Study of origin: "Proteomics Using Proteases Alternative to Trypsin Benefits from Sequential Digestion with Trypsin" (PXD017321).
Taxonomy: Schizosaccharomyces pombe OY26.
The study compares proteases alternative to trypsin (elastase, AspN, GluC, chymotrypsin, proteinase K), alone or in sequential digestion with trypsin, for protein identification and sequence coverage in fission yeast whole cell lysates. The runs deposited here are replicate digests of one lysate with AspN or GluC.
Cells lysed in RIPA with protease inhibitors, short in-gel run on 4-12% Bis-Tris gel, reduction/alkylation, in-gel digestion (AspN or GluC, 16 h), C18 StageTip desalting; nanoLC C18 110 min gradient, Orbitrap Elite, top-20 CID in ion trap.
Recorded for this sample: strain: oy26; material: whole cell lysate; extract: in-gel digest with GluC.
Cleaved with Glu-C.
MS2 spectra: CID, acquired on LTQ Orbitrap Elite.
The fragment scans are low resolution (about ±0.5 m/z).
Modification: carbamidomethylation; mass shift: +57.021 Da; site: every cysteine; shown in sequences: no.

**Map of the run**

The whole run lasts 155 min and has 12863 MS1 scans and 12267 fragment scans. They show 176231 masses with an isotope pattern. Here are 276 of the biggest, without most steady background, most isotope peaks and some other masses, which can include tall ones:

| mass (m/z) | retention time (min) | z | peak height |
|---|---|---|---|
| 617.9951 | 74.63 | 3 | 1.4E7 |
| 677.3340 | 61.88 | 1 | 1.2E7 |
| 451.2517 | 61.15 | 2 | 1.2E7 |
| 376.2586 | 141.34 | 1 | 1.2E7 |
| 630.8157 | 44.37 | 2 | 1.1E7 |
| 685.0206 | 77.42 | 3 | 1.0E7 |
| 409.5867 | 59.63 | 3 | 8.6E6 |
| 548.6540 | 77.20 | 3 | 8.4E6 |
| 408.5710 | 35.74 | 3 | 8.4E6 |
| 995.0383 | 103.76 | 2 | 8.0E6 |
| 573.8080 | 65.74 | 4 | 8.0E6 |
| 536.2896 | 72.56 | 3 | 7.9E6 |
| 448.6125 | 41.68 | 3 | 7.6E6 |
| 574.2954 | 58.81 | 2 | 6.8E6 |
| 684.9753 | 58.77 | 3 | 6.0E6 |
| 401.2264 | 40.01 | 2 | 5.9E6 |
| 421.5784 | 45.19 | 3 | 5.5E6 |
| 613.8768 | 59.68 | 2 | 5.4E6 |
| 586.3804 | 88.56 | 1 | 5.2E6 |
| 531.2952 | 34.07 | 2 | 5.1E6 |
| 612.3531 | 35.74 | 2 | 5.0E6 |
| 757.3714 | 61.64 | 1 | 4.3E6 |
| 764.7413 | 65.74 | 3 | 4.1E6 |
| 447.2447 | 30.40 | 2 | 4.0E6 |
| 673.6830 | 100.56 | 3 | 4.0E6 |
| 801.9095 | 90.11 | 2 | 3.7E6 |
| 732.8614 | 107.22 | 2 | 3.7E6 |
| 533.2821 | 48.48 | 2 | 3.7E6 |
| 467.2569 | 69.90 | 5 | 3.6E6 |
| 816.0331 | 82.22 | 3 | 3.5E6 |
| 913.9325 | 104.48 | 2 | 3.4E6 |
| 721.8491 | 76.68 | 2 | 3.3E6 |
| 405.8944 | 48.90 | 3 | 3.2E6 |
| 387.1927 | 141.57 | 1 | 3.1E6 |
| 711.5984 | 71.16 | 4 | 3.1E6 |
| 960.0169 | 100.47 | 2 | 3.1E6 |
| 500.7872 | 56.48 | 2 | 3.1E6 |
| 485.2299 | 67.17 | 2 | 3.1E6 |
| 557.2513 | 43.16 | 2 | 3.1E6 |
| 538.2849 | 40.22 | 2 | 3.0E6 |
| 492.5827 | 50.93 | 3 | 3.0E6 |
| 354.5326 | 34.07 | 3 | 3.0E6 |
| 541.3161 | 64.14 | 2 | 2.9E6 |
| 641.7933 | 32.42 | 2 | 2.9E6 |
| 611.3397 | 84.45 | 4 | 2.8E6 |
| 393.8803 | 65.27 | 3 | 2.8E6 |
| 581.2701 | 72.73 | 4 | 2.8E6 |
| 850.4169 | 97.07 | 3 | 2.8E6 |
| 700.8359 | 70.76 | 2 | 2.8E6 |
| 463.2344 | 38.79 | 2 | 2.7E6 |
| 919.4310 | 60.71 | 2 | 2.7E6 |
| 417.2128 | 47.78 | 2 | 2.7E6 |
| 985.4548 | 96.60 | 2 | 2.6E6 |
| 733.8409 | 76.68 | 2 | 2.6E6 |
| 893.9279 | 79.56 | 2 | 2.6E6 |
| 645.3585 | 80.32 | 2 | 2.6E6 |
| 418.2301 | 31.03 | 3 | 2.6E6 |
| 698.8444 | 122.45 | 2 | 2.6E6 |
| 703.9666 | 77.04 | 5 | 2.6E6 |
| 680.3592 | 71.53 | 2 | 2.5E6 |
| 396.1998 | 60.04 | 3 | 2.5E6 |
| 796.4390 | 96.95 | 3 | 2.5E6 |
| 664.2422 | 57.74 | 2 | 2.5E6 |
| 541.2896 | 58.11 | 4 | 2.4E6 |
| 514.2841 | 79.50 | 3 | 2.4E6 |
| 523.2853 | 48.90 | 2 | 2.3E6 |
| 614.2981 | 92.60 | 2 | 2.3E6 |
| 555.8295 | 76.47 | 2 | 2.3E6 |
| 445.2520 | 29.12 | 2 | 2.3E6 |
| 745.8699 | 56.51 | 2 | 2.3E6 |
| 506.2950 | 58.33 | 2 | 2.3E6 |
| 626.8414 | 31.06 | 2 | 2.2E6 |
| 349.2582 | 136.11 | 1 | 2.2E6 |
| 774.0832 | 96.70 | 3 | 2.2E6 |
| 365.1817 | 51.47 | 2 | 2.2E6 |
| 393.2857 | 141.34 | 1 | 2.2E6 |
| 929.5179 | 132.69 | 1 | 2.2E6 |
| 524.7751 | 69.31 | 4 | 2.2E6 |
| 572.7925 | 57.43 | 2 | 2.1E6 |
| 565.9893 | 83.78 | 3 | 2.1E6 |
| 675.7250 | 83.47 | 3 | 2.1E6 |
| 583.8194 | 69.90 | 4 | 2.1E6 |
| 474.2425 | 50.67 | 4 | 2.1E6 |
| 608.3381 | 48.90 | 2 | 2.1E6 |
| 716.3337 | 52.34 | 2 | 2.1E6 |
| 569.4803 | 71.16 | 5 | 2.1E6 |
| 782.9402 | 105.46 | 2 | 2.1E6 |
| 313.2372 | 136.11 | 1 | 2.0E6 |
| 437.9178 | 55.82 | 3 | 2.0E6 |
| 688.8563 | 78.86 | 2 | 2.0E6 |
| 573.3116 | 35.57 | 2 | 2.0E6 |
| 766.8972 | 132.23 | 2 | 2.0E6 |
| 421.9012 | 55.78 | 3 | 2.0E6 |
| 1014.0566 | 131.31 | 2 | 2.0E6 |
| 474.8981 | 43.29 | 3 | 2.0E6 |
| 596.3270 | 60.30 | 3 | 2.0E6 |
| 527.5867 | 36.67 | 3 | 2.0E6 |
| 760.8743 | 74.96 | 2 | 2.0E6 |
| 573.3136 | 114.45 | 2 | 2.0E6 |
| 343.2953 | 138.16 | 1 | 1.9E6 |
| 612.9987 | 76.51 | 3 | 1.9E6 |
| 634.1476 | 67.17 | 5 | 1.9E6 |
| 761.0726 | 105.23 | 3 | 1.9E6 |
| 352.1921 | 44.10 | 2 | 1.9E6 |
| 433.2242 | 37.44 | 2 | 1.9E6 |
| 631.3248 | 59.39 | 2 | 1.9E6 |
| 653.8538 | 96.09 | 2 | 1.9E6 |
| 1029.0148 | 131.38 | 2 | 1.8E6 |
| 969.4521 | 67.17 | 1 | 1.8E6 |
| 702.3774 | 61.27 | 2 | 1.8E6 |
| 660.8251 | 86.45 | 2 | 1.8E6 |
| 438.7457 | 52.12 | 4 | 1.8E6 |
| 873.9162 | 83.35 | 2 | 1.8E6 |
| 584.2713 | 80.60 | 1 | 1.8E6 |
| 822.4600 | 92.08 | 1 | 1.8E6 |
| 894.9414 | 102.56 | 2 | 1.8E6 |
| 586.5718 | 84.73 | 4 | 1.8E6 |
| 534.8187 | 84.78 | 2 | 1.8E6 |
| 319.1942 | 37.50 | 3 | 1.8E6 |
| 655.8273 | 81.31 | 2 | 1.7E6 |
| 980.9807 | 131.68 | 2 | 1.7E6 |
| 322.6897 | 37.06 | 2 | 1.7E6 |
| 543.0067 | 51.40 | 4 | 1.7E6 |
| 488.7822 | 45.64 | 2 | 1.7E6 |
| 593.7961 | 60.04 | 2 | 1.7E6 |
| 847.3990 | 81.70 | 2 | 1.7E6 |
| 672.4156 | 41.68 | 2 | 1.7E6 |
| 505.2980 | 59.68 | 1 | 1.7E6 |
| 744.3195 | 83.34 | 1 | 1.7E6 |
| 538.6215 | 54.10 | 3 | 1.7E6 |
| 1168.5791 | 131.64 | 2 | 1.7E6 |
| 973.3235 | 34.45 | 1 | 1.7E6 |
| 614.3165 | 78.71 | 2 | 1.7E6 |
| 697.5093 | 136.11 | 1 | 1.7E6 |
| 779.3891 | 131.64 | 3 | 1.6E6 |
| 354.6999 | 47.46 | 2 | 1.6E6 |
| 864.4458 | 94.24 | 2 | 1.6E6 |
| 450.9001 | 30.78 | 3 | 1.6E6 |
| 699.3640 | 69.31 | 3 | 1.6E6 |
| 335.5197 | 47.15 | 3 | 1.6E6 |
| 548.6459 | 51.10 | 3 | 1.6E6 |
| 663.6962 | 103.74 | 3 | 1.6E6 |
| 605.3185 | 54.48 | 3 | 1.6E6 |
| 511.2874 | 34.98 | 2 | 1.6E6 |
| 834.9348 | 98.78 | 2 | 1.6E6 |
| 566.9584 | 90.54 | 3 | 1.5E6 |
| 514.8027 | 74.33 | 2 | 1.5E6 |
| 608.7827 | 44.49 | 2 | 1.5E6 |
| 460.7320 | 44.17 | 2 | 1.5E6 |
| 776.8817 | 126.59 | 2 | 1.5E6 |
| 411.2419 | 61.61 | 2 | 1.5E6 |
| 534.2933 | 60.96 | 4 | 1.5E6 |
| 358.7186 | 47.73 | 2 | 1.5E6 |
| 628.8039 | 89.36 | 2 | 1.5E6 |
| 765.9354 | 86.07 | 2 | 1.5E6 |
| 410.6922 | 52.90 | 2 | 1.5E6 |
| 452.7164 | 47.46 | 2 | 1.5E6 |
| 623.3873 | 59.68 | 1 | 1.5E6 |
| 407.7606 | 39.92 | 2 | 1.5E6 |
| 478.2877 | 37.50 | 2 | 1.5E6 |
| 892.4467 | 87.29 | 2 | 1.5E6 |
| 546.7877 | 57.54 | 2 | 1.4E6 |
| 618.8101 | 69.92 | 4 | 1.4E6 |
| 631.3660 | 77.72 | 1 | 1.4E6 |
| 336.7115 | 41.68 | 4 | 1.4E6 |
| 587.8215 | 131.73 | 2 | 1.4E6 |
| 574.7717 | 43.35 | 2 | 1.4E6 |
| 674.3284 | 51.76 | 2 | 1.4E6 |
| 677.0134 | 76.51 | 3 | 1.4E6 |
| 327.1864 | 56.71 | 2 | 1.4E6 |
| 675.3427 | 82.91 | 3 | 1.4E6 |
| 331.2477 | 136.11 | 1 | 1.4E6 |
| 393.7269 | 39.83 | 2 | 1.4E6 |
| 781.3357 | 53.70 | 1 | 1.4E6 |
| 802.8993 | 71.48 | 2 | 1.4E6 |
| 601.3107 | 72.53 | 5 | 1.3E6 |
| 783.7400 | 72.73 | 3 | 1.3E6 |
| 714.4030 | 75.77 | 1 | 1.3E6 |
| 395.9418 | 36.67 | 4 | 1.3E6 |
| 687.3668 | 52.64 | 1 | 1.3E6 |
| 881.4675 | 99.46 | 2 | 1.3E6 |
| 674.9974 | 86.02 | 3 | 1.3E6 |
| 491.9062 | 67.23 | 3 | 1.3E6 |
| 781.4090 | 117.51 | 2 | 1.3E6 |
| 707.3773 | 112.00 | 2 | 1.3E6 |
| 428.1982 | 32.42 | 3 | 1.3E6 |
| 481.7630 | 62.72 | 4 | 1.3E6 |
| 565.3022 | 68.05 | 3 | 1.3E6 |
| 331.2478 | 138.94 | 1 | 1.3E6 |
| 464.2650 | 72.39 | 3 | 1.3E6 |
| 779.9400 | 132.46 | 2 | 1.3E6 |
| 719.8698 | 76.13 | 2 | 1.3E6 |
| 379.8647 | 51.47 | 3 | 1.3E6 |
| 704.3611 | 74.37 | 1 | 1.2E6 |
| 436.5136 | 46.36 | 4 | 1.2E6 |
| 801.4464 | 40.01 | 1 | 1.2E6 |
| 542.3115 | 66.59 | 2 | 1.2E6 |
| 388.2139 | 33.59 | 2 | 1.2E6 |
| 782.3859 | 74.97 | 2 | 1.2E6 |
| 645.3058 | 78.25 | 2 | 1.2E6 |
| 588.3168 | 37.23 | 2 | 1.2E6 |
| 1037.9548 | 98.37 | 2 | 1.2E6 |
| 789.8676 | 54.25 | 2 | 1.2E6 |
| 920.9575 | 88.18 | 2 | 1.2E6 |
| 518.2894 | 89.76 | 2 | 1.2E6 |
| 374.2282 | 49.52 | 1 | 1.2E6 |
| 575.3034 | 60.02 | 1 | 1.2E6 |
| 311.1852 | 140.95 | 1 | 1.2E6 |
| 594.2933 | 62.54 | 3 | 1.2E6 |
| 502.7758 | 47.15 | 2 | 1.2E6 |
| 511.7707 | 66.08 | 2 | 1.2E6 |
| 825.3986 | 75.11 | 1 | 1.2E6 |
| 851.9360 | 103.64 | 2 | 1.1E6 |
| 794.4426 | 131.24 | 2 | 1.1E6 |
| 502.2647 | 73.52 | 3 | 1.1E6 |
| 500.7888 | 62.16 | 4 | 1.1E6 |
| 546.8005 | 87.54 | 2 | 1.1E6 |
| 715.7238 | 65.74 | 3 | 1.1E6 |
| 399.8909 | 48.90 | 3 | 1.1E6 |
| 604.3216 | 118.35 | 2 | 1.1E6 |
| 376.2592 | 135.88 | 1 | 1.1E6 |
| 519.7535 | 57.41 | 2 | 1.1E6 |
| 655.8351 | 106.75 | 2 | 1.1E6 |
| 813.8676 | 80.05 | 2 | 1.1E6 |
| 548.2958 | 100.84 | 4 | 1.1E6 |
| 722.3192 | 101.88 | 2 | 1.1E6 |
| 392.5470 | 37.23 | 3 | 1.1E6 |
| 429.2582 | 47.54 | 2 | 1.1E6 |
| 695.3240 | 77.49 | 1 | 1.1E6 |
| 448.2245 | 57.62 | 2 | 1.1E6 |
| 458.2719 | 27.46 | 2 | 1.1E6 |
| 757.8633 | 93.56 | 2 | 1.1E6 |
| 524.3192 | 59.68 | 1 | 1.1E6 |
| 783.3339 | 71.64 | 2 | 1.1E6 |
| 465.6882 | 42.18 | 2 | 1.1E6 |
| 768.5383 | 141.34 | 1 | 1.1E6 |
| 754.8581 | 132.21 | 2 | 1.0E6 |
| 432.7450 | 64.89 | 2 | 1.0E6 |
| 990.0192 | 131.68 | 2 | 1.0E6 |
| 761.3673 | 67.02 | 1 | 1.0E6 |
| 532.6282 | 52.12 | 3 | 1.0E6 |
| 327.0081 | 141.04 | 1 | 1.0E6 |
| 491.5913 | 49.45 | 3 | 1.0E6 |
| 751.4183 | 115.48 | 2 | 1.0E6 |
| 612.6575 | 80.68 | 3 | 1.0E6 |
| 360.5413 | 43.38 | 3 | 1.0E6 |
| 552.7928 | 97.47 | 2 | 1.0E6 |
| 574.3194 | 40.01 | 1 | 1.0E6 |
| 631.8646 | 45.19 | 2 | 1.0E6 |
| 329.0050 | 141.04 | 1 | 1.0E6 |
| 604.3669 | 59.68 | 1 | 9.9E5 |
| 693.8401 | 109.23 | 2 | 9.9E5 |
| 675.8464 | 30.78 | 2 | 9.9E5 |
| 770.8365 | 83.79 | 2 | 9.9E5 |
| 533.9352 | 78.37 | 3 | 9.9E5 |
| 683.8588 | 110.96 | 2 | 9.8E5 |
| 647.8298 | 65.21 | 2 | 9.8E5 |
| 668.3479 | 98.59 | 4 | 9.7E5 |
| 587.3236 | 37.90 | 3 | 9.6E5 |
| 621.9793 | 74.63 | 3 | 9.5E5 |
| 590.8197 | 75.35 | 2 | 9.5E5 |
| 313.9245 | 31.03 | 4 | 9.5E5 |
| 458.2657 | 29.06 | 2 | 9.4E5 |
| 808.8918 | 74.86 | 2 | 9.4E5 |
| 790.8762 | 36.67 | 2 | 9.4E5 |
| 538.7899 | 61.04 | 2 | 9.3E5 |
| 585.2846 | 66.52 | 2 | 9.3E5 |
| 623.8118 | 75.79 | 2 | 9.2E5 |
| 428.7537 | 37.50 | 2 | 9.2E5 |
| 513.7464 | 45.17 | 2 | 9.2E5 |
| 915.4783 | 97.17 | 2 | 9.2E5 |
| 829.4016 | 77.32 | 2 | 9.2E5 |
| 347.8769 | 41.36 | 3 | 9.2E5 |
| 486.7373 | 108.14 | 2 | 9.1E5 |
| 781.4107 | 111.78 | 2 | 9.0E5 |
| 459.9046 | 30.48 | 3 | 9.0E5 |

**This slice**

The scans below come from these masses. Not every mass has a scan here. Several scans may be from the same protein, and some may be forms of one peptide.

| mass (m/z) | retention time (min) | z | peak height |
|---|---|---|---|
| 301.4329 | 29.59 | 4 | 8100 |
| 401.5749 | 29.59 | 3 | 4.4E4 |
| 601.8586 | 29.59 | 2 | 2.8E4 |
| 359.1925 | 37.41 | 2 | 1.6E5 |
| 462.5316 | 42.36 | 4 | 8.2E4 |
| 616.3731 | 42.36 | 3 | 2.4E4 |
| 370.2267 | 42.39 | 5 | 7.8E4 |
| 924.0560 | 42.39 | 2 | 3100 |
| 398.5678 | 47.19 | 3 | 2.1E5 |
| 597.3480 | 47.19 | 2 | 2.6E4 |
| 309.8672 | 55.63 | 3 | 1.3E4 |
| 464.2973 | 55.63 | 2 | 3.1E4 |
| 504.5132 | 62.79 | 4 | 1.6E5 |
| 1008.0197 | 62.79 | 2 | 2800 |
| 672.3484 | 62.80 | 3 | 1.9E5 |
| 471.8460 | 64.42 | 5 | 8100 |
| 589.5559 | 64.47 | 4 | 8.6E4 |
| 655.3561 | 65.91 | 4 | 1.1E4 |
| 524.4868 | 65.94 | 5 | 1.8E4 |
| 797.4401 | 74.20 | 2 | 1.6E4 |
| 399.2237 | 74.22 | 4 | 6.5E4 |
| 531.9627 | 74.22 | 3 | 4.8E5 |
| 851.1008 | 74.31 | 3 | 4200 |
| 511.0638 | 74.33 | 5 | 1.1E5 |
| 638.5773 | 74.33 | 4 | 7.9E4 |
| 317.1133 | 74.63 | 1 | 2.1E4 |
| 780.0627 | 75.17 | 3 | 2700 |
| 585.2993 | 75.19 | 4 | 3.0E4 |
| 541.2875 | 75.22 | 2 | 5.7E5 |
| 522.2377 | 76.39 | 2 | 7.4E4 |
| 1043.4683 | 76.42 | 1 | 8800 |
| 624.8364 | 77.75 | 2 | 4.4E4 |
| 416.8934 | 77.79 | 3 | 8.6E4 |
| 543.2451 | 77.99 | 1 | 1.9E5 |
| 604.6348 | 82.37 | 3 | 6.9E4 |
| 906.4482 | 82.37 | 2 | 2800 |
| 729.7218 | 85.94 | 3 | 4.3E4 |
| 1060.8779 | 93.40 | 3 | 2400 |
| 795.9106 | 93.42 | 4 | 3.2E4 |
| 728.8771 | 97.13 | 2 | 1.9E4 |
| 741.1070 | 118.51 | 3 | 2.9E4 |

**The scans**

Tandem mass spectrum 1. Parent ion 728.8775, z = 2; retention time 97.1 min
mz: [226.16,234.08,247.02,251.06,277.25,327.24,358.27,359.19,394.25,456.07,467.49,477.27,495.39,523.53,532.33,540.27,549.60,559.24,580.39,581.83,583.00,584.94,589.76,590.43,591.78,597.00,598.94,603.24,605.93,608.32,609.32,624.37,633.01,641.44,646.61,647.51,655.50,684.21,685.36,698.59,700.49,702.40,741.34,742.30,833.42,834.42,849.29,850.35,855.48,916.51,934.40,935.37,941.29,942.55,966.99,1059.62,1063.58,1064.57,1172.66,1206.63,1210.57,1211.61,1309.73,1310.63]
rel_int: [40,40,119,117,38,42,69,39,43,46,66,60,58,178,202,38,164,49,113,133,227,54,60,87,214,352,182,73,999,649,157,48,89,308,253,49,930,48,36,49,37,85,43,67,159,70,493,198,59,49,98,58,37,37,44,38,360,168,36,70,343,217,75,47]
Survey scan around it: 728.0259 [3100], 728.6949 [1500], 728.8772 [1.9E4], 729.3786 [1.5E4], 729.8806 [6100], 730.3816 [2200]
Ions assigned: 247.02 is y2, 251.06 is b2, 394.25 is y3, 477.27 is b4-H2O, 495.39 is b4, 532.33 is b9++, 580.39 is a5, 590.43 is b5-H2O, 605.93 is b10++, 608.32 is b5, 609.32 is b5 13C, 624.37 is y5, 655.50 is b11++, 833.42 is b7, 834.42 is b7 13C, 849.29 is y7, 850.35 is y7 13C, 916.51 is b8-H2O, 934.40 is b8, 935.37 is b8 13C, 1063.58 is b9, 1064.57 is b9 13C, 1206.63 is y10, 1210.57 is b10, 1211.61 is b10 13C, 1309.73 is b11, 1310.63 is b11 13C
Suggested sequence: LHPFLPQTEFVE (confidence 0.99)

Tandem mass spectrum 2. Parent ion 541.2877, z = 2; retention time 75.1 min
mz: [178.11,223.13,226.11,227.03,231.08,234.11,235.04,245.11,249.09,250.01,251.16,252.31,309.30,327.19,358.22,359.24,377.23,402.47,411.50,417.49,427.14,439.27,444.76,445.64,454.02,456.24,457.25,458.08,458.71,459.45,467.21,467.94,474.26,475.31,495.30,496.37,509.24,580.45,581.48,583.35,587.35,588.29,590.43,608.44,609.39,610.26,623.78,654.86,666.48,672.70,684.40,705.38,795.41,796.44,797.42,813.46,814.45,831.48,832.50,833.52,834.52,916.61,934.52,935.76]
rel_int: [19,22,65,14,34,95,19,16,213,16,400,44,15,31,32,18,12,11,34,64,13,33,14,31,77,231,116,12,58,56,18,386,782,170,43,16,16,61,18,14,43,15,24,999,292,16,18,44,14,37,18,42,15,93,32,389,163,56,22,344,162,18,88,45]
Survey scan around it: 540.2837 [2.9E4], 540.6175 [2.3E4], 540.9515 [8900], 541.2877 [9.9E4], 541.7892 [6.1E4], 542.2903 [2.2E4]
Against scan 1, this peptide measures about 375.18 Da lighter. Recurring here: scan 1's b2, b4, b5, b7 and b8. Shifted by that mass, divided by the ion's charge: scan 1's b11++ to 467.94 (b8++ here), y5 to 249.09 (y2 here), y7 to 474.26 (y4 here), y10 to 831.48 (y7 here).
Ions assigned: 223.13 is a2, 231.08 is y2-H2O, 234.11 is b2-NH3, 249.09 is y2, 251.16 is b2, 377.23 is y3, 456.24 is y4-H2O, 467.94 is b8++, 474.26 is y4, 475.31 is y4 13C, 495.30 is b4, 496.37 is b4 13C, 580.45 is a5, 587.35 is y5, 588.29 is y5 13C, 590.43 is b5-H2O, 608.44 is b5, 609.39 is b5 13C, 705.38 is b6, 831.48 is y7, 832.50 is y7 13C, 833.52 is b7, 834.52 is b7 13C, 934.52 is b8
Suggested sequence: LHPFLPQTE (confidence 0.99)

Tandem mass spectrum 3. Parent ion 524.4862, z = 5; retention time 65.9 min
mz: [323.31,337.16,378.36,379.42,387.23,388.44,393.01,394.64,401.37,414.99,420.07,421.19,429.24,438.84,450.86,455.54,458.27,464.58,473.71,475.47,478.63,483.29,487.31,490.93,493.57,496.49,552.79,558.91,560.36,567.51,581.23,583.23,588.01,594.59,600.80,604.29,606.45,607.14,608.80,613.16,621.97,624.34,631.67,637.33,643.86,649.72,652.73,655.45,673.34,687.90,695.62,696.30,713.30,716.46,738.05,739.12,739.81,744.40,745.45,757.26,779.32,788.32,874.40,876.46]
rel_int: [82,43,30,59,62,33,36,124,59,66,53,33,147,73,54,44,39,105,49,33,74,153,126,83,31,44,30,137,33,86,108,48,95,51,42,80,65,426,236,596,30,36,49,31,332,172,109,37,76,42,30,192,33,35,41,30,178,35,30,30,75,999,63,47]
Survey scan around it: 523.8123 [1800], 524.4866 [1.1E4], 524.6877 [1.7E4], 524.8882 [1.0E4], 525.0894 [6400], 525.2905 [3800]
Ions assigned: 558.91 is y15+++, 567.51 is y9++, 588.01 is y16+++, 607.14 is y17+++, 673.34 is b6, 696.30 is y12++, 739.81 is y13++, 788.32 is y14++, 876.46 is y7
Suggested sequence: GLQRFAQGSVPSSGIEKPTVKRFE (confidence 0.99)

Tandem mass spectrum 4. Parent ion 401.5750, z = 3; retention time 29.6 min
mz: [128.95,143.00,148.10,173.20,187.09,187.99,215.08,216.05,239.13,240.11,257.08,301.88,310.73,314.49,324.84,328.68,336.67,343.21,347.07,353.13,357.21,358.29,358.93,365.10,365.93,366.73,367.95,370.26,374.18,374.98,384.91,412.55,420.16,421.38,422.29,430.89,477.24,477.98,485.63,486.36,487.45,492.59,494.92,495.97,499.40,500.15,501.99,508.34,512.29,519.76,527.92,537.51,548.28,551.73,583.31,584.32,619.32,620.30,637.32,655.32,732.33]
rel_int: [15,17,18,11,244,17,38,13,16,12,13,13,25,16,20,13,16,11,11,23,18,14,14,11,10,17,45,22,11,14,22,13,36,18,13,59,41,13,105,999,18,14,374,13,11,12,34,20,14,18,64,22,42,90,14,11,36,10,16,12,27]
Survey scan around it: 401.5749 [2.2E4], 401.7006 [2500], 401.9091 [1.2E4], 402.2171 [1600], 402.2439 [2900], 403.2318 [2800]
Ions assigned: 187.09 is a2, 215.08 is b2, 420.16 is y4, 430.89 is y8++, 485.63 is y9-H2O++, 494.92 is y9++, 548.28 is y5, 551.73 is y10++, 619.32 is y6, 620.30 is y6 13C, 732.33 is y7
Suggested sequence: TIQKIAKSKGE (confidence 0.99)

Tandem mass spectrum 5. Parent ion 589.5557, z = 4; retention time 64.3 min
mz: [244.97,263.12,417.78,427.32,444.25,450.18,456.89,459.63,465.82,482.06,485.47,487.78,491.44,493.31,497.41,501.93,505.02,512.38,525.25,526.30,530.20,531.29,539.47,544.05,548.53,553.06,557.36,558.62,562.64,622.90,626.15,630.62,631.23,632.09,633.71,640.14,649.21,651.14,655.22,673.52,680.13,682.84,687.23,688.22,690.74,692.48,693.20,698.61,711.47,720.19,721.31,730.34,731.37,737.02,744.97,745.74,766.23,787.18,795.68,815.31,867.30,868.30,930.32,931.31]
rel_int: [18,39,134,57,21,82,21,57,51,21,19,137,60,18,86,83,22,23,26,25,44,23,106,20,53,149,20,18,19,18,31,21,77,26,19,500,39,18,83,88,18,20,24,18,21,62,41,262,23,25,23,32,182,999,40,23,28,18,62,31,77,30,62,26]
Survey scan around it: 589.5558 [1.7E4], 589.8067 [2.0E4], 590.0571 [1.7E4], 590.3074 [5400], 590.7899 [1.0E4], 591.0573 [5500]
Ions assigned: 263.12 is y2, 497.41 is b12+++, 501.93 is b8++, 539.47 is y9++, 640.14 is b10++, 698.61 is b17+++, 737.02 is b18+++, 744.97 is b12++, 766.23 is y6, 795.68 is b13++, 867.30 is y7, 868.30 is y7 13C
Suggested sequence: QRIKSNFKYIPLTKEDMDE (confidence 0.99)

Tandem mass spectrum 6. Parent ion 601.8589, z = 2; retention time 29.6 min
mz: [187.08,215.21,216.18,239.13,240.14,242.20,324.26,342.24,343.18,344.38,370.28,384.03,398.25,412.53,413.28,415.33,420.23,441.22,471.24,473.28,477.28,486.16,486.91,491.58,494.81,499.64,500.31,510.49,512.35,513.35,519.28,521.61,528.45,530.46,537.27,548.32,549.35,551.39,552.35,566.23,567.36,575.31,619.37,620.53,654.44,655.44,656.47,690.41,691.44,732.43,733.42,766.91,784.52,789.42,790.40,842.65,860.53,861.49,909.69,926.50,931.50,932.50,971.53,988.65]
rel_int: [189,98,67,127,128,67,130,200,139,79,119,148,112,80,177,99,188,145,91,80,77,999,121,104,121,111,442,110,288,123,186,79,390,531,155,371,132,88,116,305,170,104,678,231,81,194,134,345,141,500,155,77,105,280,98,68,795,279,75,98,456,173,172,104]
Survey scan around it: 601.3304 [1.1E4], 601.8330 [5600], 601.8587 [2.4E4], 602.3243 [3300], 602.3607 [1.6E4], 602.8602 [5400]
The same neutral mass as scan 4, at another charge and at about the same time. Shared peaks include that scan's b2, y4, y5, y6, y7, y9++ and y10++.
Ions assigned: 187.08 is a2 or y2-H2O, 215.21 is b2, 343.18 is b3, 420.23 is y4, 471.24 is b4, 494.81 is y9++, 500.31 is b9++, 528.45 is b10++, 548.32 is y5, 549.35 is y5 13C, 551.39 is y10++, 619.37 is y6, 620.53 is y6 13C, 655.44 is b6, 732.43 is y7, 733.42 is y7 13C, 860.53 is y8, 861.49 is y8 13C, 971.53 is y9-NH3, 988.65 is y9
Suggested sequence: TIQKIAKSKGE (confidence 0.99)

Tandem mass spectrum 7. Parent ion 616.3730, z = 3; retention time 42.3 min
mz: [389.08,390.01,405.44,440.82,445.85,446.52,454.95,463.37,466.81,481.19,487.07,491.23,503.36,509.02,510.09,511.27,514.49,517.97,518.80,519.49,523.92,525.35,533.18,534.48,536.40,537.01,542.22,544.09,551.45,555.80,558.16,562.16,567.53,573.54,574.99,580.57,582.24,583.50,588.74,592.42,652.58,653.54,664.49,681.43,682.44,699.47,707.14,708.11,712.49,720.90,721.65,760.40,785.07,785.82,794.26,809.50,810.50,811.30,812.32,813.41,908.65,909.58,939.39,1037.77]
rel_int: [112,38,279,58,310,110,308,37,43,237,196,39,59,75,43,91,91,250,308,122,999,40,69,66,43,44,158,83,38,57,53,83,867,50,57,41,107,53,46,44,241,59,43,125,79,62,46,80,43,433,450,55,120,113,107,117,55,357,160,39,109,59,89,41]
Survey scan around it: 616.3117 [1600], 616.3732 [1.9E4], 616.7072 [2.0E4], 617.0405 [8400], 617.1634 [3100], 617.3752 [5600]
Ions assigned: 389.08 is y3-H2O, 390.01 is y3-H2O 13C, 405.44 is b7++, 445.85 is b8-H2O++, 454.95 is b8++, 481.19 is b13+++, 511.27 is b4, 518.80 is b9++, 523.92 is b14+++, 544.09 is y4, 567.53 is b10++ or b15+++, 592.42 is b5-H2O, 652.58 is b12++, 664.49 is b6-NH3, 681.43 is b6, 720.90 is b13++, 785.07 is b14++, 794.26 is y7-NH3, 809.50 is b7, 810.50 is b7 13C, 811.30 is y7, 812.32 is y7 13C, 908.65 is b8, 909.58 is b8 13C, 939.39 is y8
Suggested sequence: RILKVAKVKPAVHQME (confidence 0.99)

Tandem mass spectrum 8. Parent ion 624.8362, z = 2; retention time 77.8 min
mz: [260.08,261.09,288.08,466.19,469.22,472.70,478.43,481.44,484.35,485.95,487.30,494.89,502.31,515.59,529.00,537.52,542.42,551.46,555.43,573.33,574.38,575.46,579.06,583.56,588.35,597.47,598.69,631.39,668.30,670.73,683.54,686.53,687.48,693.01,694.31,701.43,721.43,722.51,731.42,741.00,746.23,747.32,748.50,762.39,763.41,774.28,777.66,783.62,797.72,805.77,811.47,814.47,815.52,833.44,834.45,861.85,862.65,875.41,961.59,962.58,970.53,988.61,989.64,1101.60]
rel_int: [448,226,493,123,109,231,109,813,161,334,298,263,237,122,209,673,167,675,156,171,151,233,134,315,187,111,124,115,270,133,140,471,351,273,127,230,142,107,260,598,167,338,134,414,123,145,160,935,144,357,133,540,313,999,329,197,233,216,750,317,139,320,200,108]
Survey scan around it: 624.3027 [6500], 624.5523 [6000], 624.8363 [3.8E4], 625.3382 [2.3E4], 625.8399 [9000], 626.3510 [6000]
Ions assigned: 260.08 is a2, 288.08 is b2, 469.22 is b4-H2O, 481.44 is y8++, 484.35 is y4-H2O, 487.30 is b4, 494.89 is b8++, 502.31 is y4, 551.46 is b9++, 631.39 is y5, 747.32 is b6, 748.50 is b6 13C, 762.39 is y6, 763.41 is y6 13C, 833.44 is y7, 834.45 is y7 13C, 875.41 is b7, 961.59 is y8, 962.58 is y8 13C, 970.53 is b8-H2O, 988.61 is b8, 989.64 is b8 13C, 1101.60 is b9
Suggested sequence: TWKAMEKLLE (confidence 0.99)

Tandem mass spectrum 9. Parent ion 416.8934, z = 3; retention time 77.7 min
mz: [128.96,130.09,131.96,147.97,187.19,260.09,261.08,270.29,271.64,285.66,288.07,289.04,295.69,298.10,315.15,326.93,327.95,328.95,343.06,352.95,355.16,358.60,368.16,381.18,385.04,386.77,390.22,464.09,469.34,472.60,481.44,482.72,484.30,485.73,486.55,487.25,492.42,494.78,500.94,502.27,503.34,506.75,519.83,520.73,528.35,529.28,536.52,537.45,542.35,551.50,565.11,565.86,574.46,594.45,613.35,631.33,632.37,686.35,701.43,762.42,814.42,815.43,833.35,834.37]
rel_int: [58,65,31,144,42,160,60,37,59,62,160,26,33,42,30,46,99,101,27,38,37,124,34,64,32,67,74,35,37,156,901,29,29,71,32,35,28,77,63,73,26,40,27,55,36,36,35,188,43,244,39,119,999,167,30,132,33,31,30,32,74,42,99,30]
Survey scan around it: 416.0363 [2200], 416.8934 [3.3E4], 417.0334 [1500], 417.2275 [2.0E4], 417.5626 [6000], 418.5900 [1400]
Same neutral mass as scan 8, in a different charge state and at about the same time. Recurring here: that scan's b4, b8++, b9++, y4, y5, y6, y7 and y8++.
Ions assigned: 147.97 is y1, 260.09 is a2, 288.07 is b2, 481.44 is y8++, 484.30 is y4-H2O, 487.25 is b4, 494.78 is b8++, 502.27 is y4, 503.34 is y4 13C, 551.50 is b9++, 574.46 is y9++, 631.33 is y5, 632.37 is y5 13C, 762.42 is y6, 833.35 is y7, 834.37 is y7 13C
Suggested sequence: TWKAMEKLLE (confidence 0.99)

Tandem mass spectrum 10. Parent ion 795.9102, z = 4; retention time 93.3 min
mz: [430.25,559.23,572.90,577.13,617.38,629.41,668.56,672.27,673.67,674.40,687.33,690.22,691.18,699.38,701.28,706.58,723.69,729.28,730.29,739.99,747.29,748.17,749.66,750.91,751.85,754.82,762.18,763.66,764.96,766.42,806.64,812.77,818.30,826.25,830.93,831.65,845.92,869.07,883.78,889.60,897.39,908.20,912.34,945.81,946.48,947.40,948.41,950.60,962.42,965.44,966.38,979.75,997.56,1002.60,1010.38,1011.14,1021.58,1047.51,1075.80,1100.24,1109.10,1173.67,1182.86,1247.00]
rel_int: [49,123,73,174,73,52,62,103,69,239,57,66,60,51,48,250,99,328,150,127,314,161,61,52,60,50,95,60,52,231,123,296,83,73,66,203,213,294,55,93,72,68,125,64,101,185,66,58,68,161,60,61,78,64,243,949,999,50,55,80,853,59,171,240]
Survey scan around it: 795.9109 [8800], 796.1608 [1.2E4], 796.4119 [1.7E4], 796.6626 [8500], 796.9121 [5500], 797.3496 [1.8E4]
Ions assigned: 430.25 is y4-H2O, 559.23 is y5-H2O, 577.13 is y5, 672.27 is y6-H2O, 690.22 is y6, 706.58 is b19+++, 729.28 is y7-H2O, 730.29 is y7-H2O 13C, 747.29 is y7, 748.17 is y7 13C, 818.30 is y8, 845.92 is b15++, 869.07 is b24+++, 946.48 is b17++, 947.40 is y9-H2O, 965.44 is y9, 966.38 is y9 13C, 1010.38 is b18++, 1021.58 is b28+++, 1047.51 is y10-NH3
Suggested sequence: INSIGIRARFNQATFSNEPVFAGLEDGRT (confidence 0.90)

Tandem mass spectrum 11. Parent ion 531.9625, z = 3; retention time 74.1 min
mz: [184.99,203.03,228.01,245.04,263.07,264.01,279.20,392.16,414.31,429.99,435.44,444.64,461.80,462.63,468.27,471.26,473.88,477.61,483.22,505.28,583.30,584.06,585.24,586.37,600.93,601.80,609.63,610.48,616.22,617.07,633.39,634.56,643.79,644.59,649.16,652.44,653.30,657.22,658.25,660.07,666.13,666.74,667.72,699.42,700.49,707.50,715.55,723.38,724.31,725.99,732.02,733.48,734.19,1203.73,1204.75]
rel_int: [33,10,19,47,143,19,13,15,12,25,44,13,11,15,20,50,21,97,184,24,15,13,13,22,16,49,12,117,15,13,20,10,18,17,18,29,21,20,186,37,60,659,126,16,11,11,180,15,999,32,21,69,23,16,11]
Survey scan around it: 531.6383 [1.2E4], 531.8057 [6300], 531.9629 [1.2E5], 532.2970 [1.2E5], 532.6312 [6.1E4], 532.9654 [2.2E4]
Ions assigned: 245.04 is y2-H2O, 263.07 is y2, 471.26 is b4, 483.22 is b12+++, 586.37 is b5, 658.25 is b11-NH3++, 666.74 is b11++, 724.31 is b12++, 733.48 is y12++
Suggested sequence: KTLKDLKLDYLDE (confidence 0.99)

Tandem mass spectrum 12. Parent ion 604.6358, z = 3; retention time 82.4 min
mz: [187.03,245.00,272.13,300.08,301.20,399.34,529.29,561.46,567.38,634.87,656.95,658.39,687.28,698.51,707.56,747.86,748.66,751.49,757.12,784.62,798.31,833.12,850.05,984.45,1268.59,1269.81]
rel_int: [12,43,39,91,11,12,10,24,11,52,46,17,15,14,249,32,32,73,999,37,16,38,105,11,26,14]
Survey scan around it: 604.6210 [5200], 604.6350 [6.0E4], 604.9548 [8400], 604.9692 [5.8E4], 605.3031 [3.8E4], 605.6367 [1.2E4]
Ions assigned: 245.00 is y2, 272.13 is a2, 300.08 is b2, 656.95 is y11++, 707.56 is y12++, 747.86 is y13-H2O++, 757.12 is y13++, 784.62 is b13++, 798.31 is y7, 833.12 is b14++, 850.05 is y14++, 984.45 is y8
Suggested sequence: IWVTSKLWCNAHAPE (confidence 0.99)

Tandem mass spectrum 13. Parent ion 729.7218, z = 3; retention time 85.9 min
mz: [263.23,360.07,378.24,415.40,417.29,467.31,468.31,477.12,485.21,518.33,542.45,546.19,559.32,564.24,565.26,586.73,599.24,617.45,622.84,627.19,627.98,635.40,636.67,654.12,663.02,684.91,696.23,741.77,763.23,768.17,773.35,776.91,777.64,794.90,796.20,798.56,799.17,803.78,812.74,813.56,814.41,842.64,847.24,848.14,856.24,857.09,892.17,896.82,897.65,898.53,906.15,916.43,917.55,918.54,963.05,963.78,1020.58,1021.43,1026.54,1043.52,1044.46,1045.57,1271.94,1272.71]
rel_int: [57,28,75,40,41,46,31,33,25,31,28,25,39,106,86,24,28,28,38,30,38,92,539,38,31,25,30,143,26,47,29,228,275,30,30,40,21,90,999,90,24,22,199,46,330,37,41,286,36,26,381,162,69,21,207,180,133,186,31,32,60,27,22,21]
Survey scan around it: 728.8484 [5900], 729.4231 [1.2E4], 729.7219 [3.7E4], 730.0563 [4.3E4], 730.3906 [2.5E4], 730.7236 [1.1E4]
Ions assigned: 263.23 is y2, 378.24 is y3, 564.24 is y5, 635.40 is y6, 636.67 is b12++, 684.91 is b13++, 741.77 is b14++, 776.91 is b15++, 803.78 is b16-H2O++, 812.74 is b16++, 847.24 is b17-H2O++, 856.24 is b17++, 896.82 is b18-H2O++, 916.43 is y9, 917.55 is y9 13C, 963.05 is b19++, 1020.58 is b20++, 1271.94 is b12
Suggested sequence: VKSTTVTRLDGLPLAASVDDE (confidence 0.99)

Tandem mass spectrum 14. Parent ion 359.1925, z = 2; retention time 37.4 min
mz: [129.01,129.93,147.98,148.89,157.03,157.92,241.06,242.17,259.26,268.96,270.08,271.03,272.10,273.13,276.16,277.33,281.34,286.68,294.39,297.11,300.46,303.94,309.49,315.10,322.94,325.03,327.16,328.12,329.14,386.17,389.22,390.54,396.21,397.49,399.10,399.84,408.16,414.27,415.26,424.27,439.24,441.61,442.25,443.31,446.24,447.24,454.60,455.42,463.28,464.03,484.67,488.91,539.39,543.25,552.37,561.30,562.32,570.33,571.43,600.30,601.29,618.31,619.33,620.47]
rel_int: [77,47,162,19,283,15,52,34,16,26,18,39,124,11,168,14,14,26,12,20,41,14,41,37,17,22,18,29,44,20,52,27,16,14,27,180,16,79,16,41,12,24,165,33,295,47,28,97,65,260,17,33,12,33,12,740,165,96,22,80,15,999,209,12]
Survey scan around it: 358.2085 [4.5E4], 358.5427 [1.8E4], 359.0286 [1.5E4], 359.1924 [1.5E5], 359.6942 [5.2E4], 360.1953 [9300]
Ions assigned: 129.01 is a2, 147.98 is y1, 157.03 is b2, 272.10 is b3, 276.16 is y2, 329.14 is b4, 389.22 is y3, 414.27 is a5, 424.27 is b5-H2O, 442.25 is b5, 443.31 is b5 13C, 446.24 is y4, 447.24 is y4 13C, 543.25 is y5-H2O, 561.30 is y5, 562.32 is y5 13C, 570.33 is b6, 571.43 is b6 13C, 600.30 is y6-H2O, 618.31 is y6, 619.33 is y6 13C
Suggested sequence: VGDGIKE (confidence 0.99)

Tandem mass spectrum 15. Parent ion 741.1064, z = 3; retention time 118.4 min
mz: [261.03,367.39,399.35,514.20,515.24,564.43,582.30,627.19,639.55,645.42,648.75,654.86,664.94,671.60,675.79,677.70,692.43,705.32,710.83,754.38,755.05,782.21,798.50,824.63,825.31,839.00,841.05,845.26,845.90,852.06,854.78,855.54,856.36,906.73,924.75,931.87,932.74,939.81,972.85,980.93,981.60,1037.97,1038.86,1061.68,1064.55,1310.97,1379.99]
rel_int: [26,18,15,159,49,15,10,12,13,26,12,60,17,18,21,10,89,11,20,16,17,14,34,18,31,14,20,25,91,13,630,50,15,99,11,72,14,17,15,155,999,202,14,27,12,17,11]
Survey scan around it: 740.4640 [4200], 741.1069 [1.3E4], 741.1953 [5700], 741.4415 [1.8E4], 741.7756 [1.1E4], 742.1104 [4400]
Ions assigned: 261.03 is y2, 514.20 is y5, 515.24 is y5 13C, 692.43 is b20+++, 845.90 is b16-H2O++ or b16-NH3++, 854.78 is b16++, 931.87 is b18++, 980.93 is b19++, 1037.97 is b20++, 1061.68 is y20++
Suggested sequence: VSVLPLKLDVSDLKSIPGVIE (confidence 0.98)

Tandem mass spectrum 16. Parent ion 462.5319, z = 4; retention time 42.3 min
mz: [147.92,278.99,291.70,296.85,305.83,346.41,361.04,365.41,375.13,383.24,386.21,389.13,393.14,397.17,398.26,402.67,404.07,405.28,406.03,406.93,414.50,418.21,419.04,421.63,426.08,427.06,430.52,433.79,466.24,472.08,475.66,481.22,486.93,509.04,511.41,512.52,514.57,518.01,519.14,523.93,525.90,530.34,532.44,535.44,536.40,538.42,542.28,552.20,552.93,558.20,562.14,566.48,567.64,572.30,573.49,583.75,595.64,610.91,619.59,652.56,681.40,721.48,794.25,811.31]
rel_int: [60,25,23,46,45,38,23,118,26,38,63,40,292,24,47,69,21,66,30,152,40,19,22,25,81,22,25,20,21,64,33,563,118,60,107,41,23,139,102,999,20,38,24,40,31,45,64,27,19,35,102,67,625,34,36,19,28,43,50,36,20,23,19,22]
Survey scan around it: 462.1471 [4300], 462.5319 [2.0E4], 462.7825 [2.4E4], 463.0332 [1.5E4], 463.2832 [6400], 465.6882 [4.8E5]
The same neutral mass as scan 7, in a different charge state and at about the same time. Recurring here: scan 7's b4, b6, b13+++, b14+++ and y7.
Ions assigned: 147.92 is y1, 278.99 is y2, 383.24 is b3, 406.93 is y3, 481.22 is b13+++, 511.41 is b4, 512.52 is b4 13C, 523.93 is b14+++, 567.64 is b10++ or b15+++, 681.40 is b6, 811.31 is y7
Suggested sequence: RILKVAKVKPAVHQME (confidence 0.99)

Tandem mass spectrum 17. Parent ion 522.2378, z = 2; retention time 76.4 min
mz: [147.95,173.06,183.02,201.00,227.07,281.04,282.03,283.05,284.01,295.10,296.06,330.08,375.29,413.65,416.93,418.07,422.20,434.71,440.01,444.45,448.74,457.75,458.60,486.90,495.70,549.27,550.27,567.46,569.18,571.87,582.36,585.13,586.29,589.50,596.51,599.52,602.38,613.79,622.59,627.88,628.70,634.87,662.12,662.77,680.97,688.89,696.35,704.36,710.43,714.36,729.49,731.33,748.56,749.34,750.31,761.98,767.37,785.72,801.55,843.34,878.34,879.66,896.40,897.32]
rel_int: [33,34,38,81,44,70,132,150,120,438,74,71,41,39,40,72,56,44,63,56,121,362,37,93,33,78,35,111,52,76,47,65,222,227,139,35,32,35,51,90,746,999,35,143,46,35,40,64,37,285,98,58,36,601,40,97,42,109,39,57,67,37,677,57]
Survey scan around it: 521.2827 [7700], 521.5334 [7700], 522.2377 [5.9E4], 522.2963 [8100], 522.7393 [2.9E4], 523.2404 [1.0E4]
Ions assigned: 147.95 is y1, 173.06 is a2, 183.02 is b2-H2O, 201.00 is b2, 295.10 is y2, 330.08 is b3, 422.20 is y6++, 448.74 is b7++ or y7-H2O++, 457.75 is y7++, 586.29 is y4 or b5, 696.35 is y5-H2O, 714.36 is y5, 731.33 is b6-H2O, 749.34 is b6, 750.31 is b6 13C, 843.34 is y6, 878.34 is b7-H2O, 896.40 is b7
Suggested sequence: [Acetyl]-SAEQKYFE (confidence 0.99)

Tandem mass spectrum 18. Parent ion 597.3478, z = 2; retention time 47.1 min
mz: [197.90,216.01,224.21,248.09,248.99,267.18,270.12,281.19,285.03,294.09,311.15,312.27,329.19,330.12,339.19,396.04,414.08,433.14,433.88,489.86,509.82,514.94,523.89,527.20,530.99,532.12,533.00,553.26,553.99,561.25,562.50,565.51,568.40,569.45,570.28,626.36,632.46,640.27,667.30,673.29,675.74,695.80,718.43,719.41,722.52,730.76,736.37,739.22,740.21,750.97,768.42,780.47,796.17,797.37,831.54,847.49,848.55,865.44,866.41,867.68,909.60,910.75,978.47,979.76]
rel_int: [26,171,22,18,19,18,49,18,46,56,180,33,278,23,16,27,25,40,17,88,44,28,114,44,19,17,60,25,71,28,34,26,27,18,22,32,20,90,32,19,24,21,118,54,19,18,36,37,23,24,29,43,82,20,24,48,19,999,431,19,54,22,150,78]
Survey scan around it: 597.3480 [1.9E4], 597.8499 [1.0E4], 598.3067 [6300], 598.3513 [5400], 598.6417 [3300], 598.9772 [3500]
Ions assigned: 216.01 is b2, 285.03 is y2, 311.15 is b3-H2O, 329.19 is b3, 396.04 is y3-H2O, 414.08 is y3, 433.14 is y7++, 489.86 is y8++, 523.89 is b9++, 527.20 is y4, 640.27 is y5, 667.30 is b6, 768.42 is y6, 780.47 is b7, 847.49 is y7-H2O, 848.55 is y7-H2O 13C, 865.44 is y7, 866.41 is y7 13C, 909.60 is b8, 910.75 is b8 13C, 978.47 is y8
Suggested sequence: SKIPKLIEHE (confidence 0.99)

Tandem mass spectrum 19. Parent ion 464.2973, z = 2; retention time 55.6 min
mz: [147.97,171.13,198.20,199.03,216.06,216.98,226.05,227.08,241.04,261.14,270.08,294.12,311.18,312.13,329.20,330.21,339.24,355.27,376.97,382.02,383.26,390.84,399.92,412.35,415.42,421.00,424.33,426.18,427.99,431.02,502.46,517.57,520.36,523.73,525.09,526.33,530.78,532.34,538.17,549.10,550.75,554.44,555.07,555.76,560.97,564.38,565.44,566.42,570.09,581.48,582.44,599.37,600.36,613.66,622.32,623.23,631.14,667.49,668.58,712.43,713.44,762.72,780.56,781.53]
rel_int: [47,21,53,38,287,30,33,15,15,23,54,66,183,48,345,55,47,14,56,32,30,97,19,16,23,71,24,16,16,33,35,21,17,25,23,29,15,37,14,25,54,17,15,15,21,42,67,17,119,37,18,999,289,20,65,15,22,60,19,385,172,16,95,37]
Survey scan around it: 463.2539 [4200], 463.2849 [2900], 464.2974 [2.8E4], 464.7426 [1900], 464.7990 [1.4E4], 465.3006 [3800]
Against scan 18, the neutral mass is about 266.10 Da lighter. The peaks in common include scan 18's b2, b3, b6 and b7. Shifted by that mass, divided by the ion's charge: scan 18's b9++ to 390.84 (b7++ here), y3 to 147.97 (y1 here), y4 to 261.14 (y2 here), y7 to 599.37 (y5 here), y8 to 712.43 (y6 here).
Ions assigned: 147.97 is y1, 198.20 is b2-H2O, 216.06 is b2, 261.14 is y2, 311.18 is b3-H2O, 329.20 is b3, 390.84 is b7++, 526.33 is a5, 599.37 is y5, 600.36 is y5 13C, 667.49 is b6, 668.58 is b6 13C, 712.43 is y6, 713.44 is y6 13C, 780.56 is b7, 781.53 is b7 13C
Suggested sequence: SKIPKLIE (confidence 0.99)

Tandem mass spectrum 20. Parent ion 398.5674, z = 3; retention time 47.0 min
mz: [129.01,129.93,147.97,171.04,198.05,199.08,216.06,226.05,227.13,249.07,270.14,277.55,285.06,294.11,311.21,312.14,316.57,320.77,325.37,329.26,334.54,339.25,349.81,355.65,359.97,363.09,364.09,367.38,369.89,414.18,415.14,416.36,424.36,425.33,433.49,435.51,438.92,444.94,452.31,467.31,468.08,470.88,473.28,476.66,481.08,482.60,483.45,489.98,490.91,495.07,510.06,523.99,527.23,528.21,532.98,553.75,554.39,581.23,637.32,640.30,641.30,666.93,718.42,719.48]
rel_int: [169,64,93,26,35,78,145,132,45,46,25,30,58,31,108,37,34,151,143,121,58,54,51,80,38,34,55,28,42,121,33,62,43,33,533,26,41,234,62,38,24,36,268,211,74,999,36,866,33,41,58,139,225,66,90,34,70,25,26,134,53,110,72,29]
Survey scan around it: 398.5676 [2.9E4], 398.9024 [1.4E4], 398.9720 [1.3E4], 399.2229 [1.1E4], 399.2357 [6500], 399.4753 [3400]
Same neutral mass as scan 18, at another charge and at about the same time. The peaks in common include scan 18's b3, b9++, y2, y3, y4, y5, y7++ and y8++.
Ions assigned: 147.97 is y1, 199.08 is b2-NH3, 216.06 is b2, 285.06 is y2, 311.21 is b3-H2O, 320.77 is y5++, 325.37 is b6-H2O++, 329.26 is b3, 414.18 is y3, 415.14 is y3 13C, 433.49 is y7++, 489.98 is y8++, 523.99 is b9++, 527.23 is y4, 528.21 is y4 13C, 554.39 is b5, 640.30 is y5, 641.30 is y5 13C
Suggested sequence: SKIPKLIEHE (confidence 0.99)

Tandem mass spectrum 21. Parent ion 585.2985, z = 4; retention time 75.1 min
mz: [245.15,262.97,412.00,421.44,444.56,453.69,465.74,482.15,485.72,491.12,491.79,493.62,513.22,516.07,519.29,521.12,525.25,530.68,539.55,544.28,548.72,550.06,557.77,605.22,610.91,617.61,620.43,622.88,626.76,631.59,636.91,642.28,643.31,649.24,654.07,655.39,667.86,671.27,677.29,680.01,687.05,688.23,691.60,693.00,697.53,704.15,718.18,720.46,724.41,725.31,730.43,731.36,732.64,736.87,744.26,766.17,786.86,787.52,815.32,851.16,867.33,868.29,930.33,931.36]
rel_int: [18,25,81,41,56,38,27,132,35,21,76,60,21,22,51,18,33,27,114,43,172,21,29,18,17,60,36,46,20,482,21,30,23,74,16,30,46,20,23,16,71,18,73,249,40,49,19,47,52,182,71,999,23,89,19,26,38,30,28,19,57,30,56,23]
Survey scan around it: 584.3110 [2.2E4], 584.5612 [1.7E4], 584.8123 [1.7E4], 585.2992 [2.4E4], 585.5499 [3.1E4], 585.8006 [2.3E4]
Against scan 5, the neutral mass is about 17.03 Da lighter. Recurring here: that scan's y2, y6, y7 and y9++. Shifted by that mass, divided by the ion's charge: that scan's b10++ to 631.59, b12++ to 736.87, b17+++ to 693.00, b18+++ to 731.36.
Ions assigned: 262.97 is y2, 539.55 is y9++, 631.59 is b10++, 677.29 is y11++, 693.00 is b17+++, 725.31 is b18-H2O+++, 731.36 is b18+++, 736.87 is b12++, 766.17 is y6, 867.33 is y7, 868.29 is y7 13C
Suggested sequence: [Gln->pyro-Glu]-QRIKSNFKYIPLTKEDMDE (confidence 0.99)

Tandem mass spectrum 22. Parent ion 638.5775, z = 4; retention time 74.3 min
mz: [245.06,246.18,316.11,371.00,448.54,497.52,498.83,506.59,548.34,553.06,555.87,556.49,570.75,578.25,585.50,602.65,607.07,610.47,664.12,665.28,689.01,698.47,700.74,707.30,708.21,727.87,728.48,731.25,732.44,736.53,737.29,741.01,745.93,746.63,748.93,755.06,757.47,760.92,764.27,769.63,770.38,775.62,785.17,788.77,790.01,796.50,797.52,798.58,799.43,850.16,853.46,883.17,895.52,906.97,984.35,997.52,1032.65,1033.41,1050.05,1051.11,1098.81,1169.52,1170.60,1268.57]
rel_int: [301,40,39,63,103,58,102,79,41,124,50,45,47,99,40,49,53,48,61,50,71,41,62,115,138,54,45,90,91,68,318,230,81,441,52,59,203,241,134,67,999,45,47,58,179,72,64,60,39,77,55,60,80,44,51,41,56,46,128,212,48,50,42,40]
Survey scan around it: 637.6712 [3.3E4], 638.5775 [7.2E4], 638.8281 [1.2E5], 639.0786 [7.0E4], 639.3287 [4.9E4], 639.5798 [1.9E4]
Relative to scan 12, this peptide measures about 739.40 Da heavier. The peaks in common include that scan's y2, y8, y12++ and y14++.
Ions assigned: 245.06 is y2, 316.11 is y3, 664.12 is b12++, 707.30 is y12++, 727.87 is b13++, 770.38 is y19+++, 850.16 is y14++, 853.46 is b8, 984.35 is y8, 1050.05 is b18++
Suggested sequence: SGVPRKDIWVTSKLWCNAHAPE (confidence 0.99)

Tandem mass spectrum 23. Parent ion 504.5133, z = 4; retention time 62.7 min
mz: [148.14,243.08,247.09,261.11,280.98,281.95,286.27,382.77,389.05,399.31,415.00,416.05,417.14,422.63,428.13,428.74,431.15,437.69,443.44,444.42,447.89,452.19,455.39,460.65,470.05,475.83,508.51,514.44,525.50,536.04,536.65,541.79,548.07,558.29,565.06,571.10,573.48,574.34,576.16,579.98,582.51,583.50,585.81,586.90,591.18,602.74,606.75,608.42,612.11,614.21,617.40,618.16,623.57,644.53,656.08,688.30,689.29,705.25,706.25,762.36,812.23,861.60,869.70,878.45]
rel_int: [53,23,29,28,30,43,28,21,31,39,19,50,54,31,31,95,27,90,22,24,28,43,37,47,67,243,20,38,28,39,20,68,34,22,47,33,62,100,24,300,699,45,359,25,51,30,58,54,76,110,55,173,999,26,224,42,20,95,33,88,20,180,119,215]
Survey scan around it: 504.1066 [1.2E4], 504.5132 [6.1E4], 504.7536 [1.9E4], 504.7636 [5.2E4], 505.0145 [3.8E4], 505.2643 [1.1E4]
Ions assigned: 148.14 is y1, 243.08 is y2-H2O, 261.11 is y2, 437.69 is b12+++, 475.83 is b13+++, 582.51 is b11++, 585.81 is b16+++, 591.18 is y5, 623.57 is b17+++, 656.08 is b12++, 705.25 is y6, 706.25 is y6 13C, 878.45 is b16++
Suggested sequence: TGKVRHIGLSNFNDTNLE (confidence 0.90)

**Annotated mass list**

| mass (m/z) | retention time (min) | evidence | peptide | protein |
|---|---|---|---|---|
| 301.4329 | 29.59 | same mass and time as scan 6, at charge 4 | TIQKIAKSKGE | SPAC26F1.07 |
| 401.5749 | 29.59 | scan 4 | TIQKIAKSKGE | SPAC26F1.07 |
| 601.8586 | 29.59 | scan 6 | TIQKIAKSKGE | SPAC26F1.07 |
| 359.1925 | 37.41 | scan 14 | VGDGIKE | SPAC26F1.07 |
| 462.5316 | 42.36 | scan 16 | RILKVAKVKPAVHQME | SPAC26F1.07 |
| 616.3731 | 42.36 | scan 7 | RILKVAKVKPAVHQME | SPAC26F1.07 |
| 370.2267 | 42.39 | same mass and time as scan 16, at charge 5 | RILKVAKVKPAVHQME | SPAC26F1.07 |
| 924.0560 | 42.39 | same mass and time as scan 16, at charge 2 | RILKVAKVKPAVHQME | SPAC26F1.07 |
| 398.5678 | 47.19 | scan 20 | SKIPKLIEHE | SPAC26F1.07 |
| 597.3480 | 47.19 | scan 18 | SKIPKLIEHE | SPAC26F1.07 |
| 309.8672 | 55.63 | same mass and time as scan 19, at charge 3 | SKIPKLIE | SPAC26F1.07 |
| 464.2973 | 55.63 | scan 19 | SKIPKLIE | SPAC26F1.07 |
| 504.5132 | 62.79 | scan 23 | TGKVRHIGLSNFNDTNLE | SPAC26F1.07 |
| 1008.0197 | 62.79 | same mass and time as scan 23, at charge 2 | TGKVRHIGLSNFNDTNLE | SPAC26F1.07 |
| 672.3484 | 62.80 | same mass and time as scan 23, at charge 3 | TGKVRHIGLSNFNDTNLE | SPAC26F1.07 |
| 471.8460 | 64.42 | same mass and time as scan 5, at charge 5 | QRIKSNFKYIPLTKEDMDE | SPAC26F1.07 |
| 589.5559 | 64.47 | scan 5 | QRIKSNFKYIPLTKEDMDE | SPAC26F1.07 |
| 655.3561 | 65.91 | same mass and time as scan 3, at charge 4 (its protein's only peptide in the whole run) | GLQRFAQGSVPSSGIEKPTVKRFE | spt16 (rests on one peptide) |
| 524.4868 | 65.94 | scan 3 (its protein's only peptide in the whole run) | GLQRFAQGSVPSSGIEKPTVKRFE | spt16 (rests on one peptide) |
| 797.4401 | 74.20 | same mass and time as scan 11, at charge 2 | KTLKDLKLDYLDE | SPAC26F1.07 |
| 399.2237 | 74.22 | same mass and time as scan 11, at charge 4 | KTLKDLKLDYLDE | SPAC26F1.07 |
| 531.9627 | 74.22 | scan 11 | KTLKDLKLDYLDE | SPAC26F1.07 |
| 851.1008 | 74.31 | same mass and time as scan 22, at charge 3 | SGVPRKDIWVTSKLWCNAHAPE | SPAC26F1.07 |
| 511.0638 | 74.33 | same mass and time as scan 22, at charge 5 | SGVPRKDIWVTSKLWCNAHAPE | SPAC26F1.07 |
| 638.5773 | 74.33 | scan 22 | SGVPRKDIWVTSKLWCNAHAPE | SPAC26F1.07 |
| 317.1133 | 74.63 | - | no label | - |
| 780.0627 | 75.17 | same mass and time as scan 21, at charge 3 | [Gln->pyro-Glu]-QRIKSNFKYIPLTKEDMDE | SPAC26F1.07 |
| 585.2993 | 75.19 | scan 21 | [Gln->pyro-Glu]-QRIKSNFKYIPLTKEDMDE | SPAC26F1.07 |
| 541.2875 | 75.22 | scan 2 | LHPFLPQTE | SPAC26F1.07 |
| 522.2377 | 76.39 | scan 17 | [Acetyl]-SAEQKYFE | SPAC26F1.07 |
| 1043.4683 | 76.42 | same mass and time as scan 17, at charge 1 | [Acetyl]-SAEQKYFE | SPAC26F1.07 |
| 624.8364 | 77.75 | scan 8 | TWKAMEKLLE | SPAC26F1.07 |
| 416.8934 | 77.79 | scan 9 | TWKAMEKLLE | SPAC26F1.07 |
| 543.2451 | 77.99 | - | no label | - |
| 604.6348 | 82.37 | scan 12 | IWVTSKLWCNAHAPE | SPAC26F1.07 |
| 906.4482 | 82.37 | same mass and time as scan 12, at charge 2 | IWVTSKLWCNAHAPE | SPAC26F1.07 |
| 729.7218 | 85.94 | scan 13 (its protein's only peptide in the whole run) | VKSTTVTRLDGLPLAASVDDE | sec22 (rests on one peptide) |
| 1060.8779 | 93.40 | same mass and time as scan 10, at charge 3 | INSIGIRARFNQATFSNEPVFAGLEDGRT | SPAC26F1.07 |
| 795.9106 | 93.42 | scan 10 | INSIGIRARFNQATFSNEPVFAGLEDGRT | SPAC26F1.07 |
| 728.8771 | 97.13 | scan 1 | LHPFLPQTEFVE | SPAC26F1.07 |
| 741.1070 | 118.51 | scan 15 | VSVLPLKLDVSDLKSIPGVIE | SPAC521.03 |

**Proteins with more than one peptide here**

- Scans 1, 2, 4, 5, 6, 7, 8, 9, 10, 11, 12, 14, 16, 17, 18, 19, 20, 21, 22 and 23: 15 peptides of Uncharacterized oxidoreductase C26F1.07 (SPAC26F1.07, Q10494). These scans cover residues 2-9, 66-94, 102-114, 148-203, 227-247 and 274-321 of its 321 residues.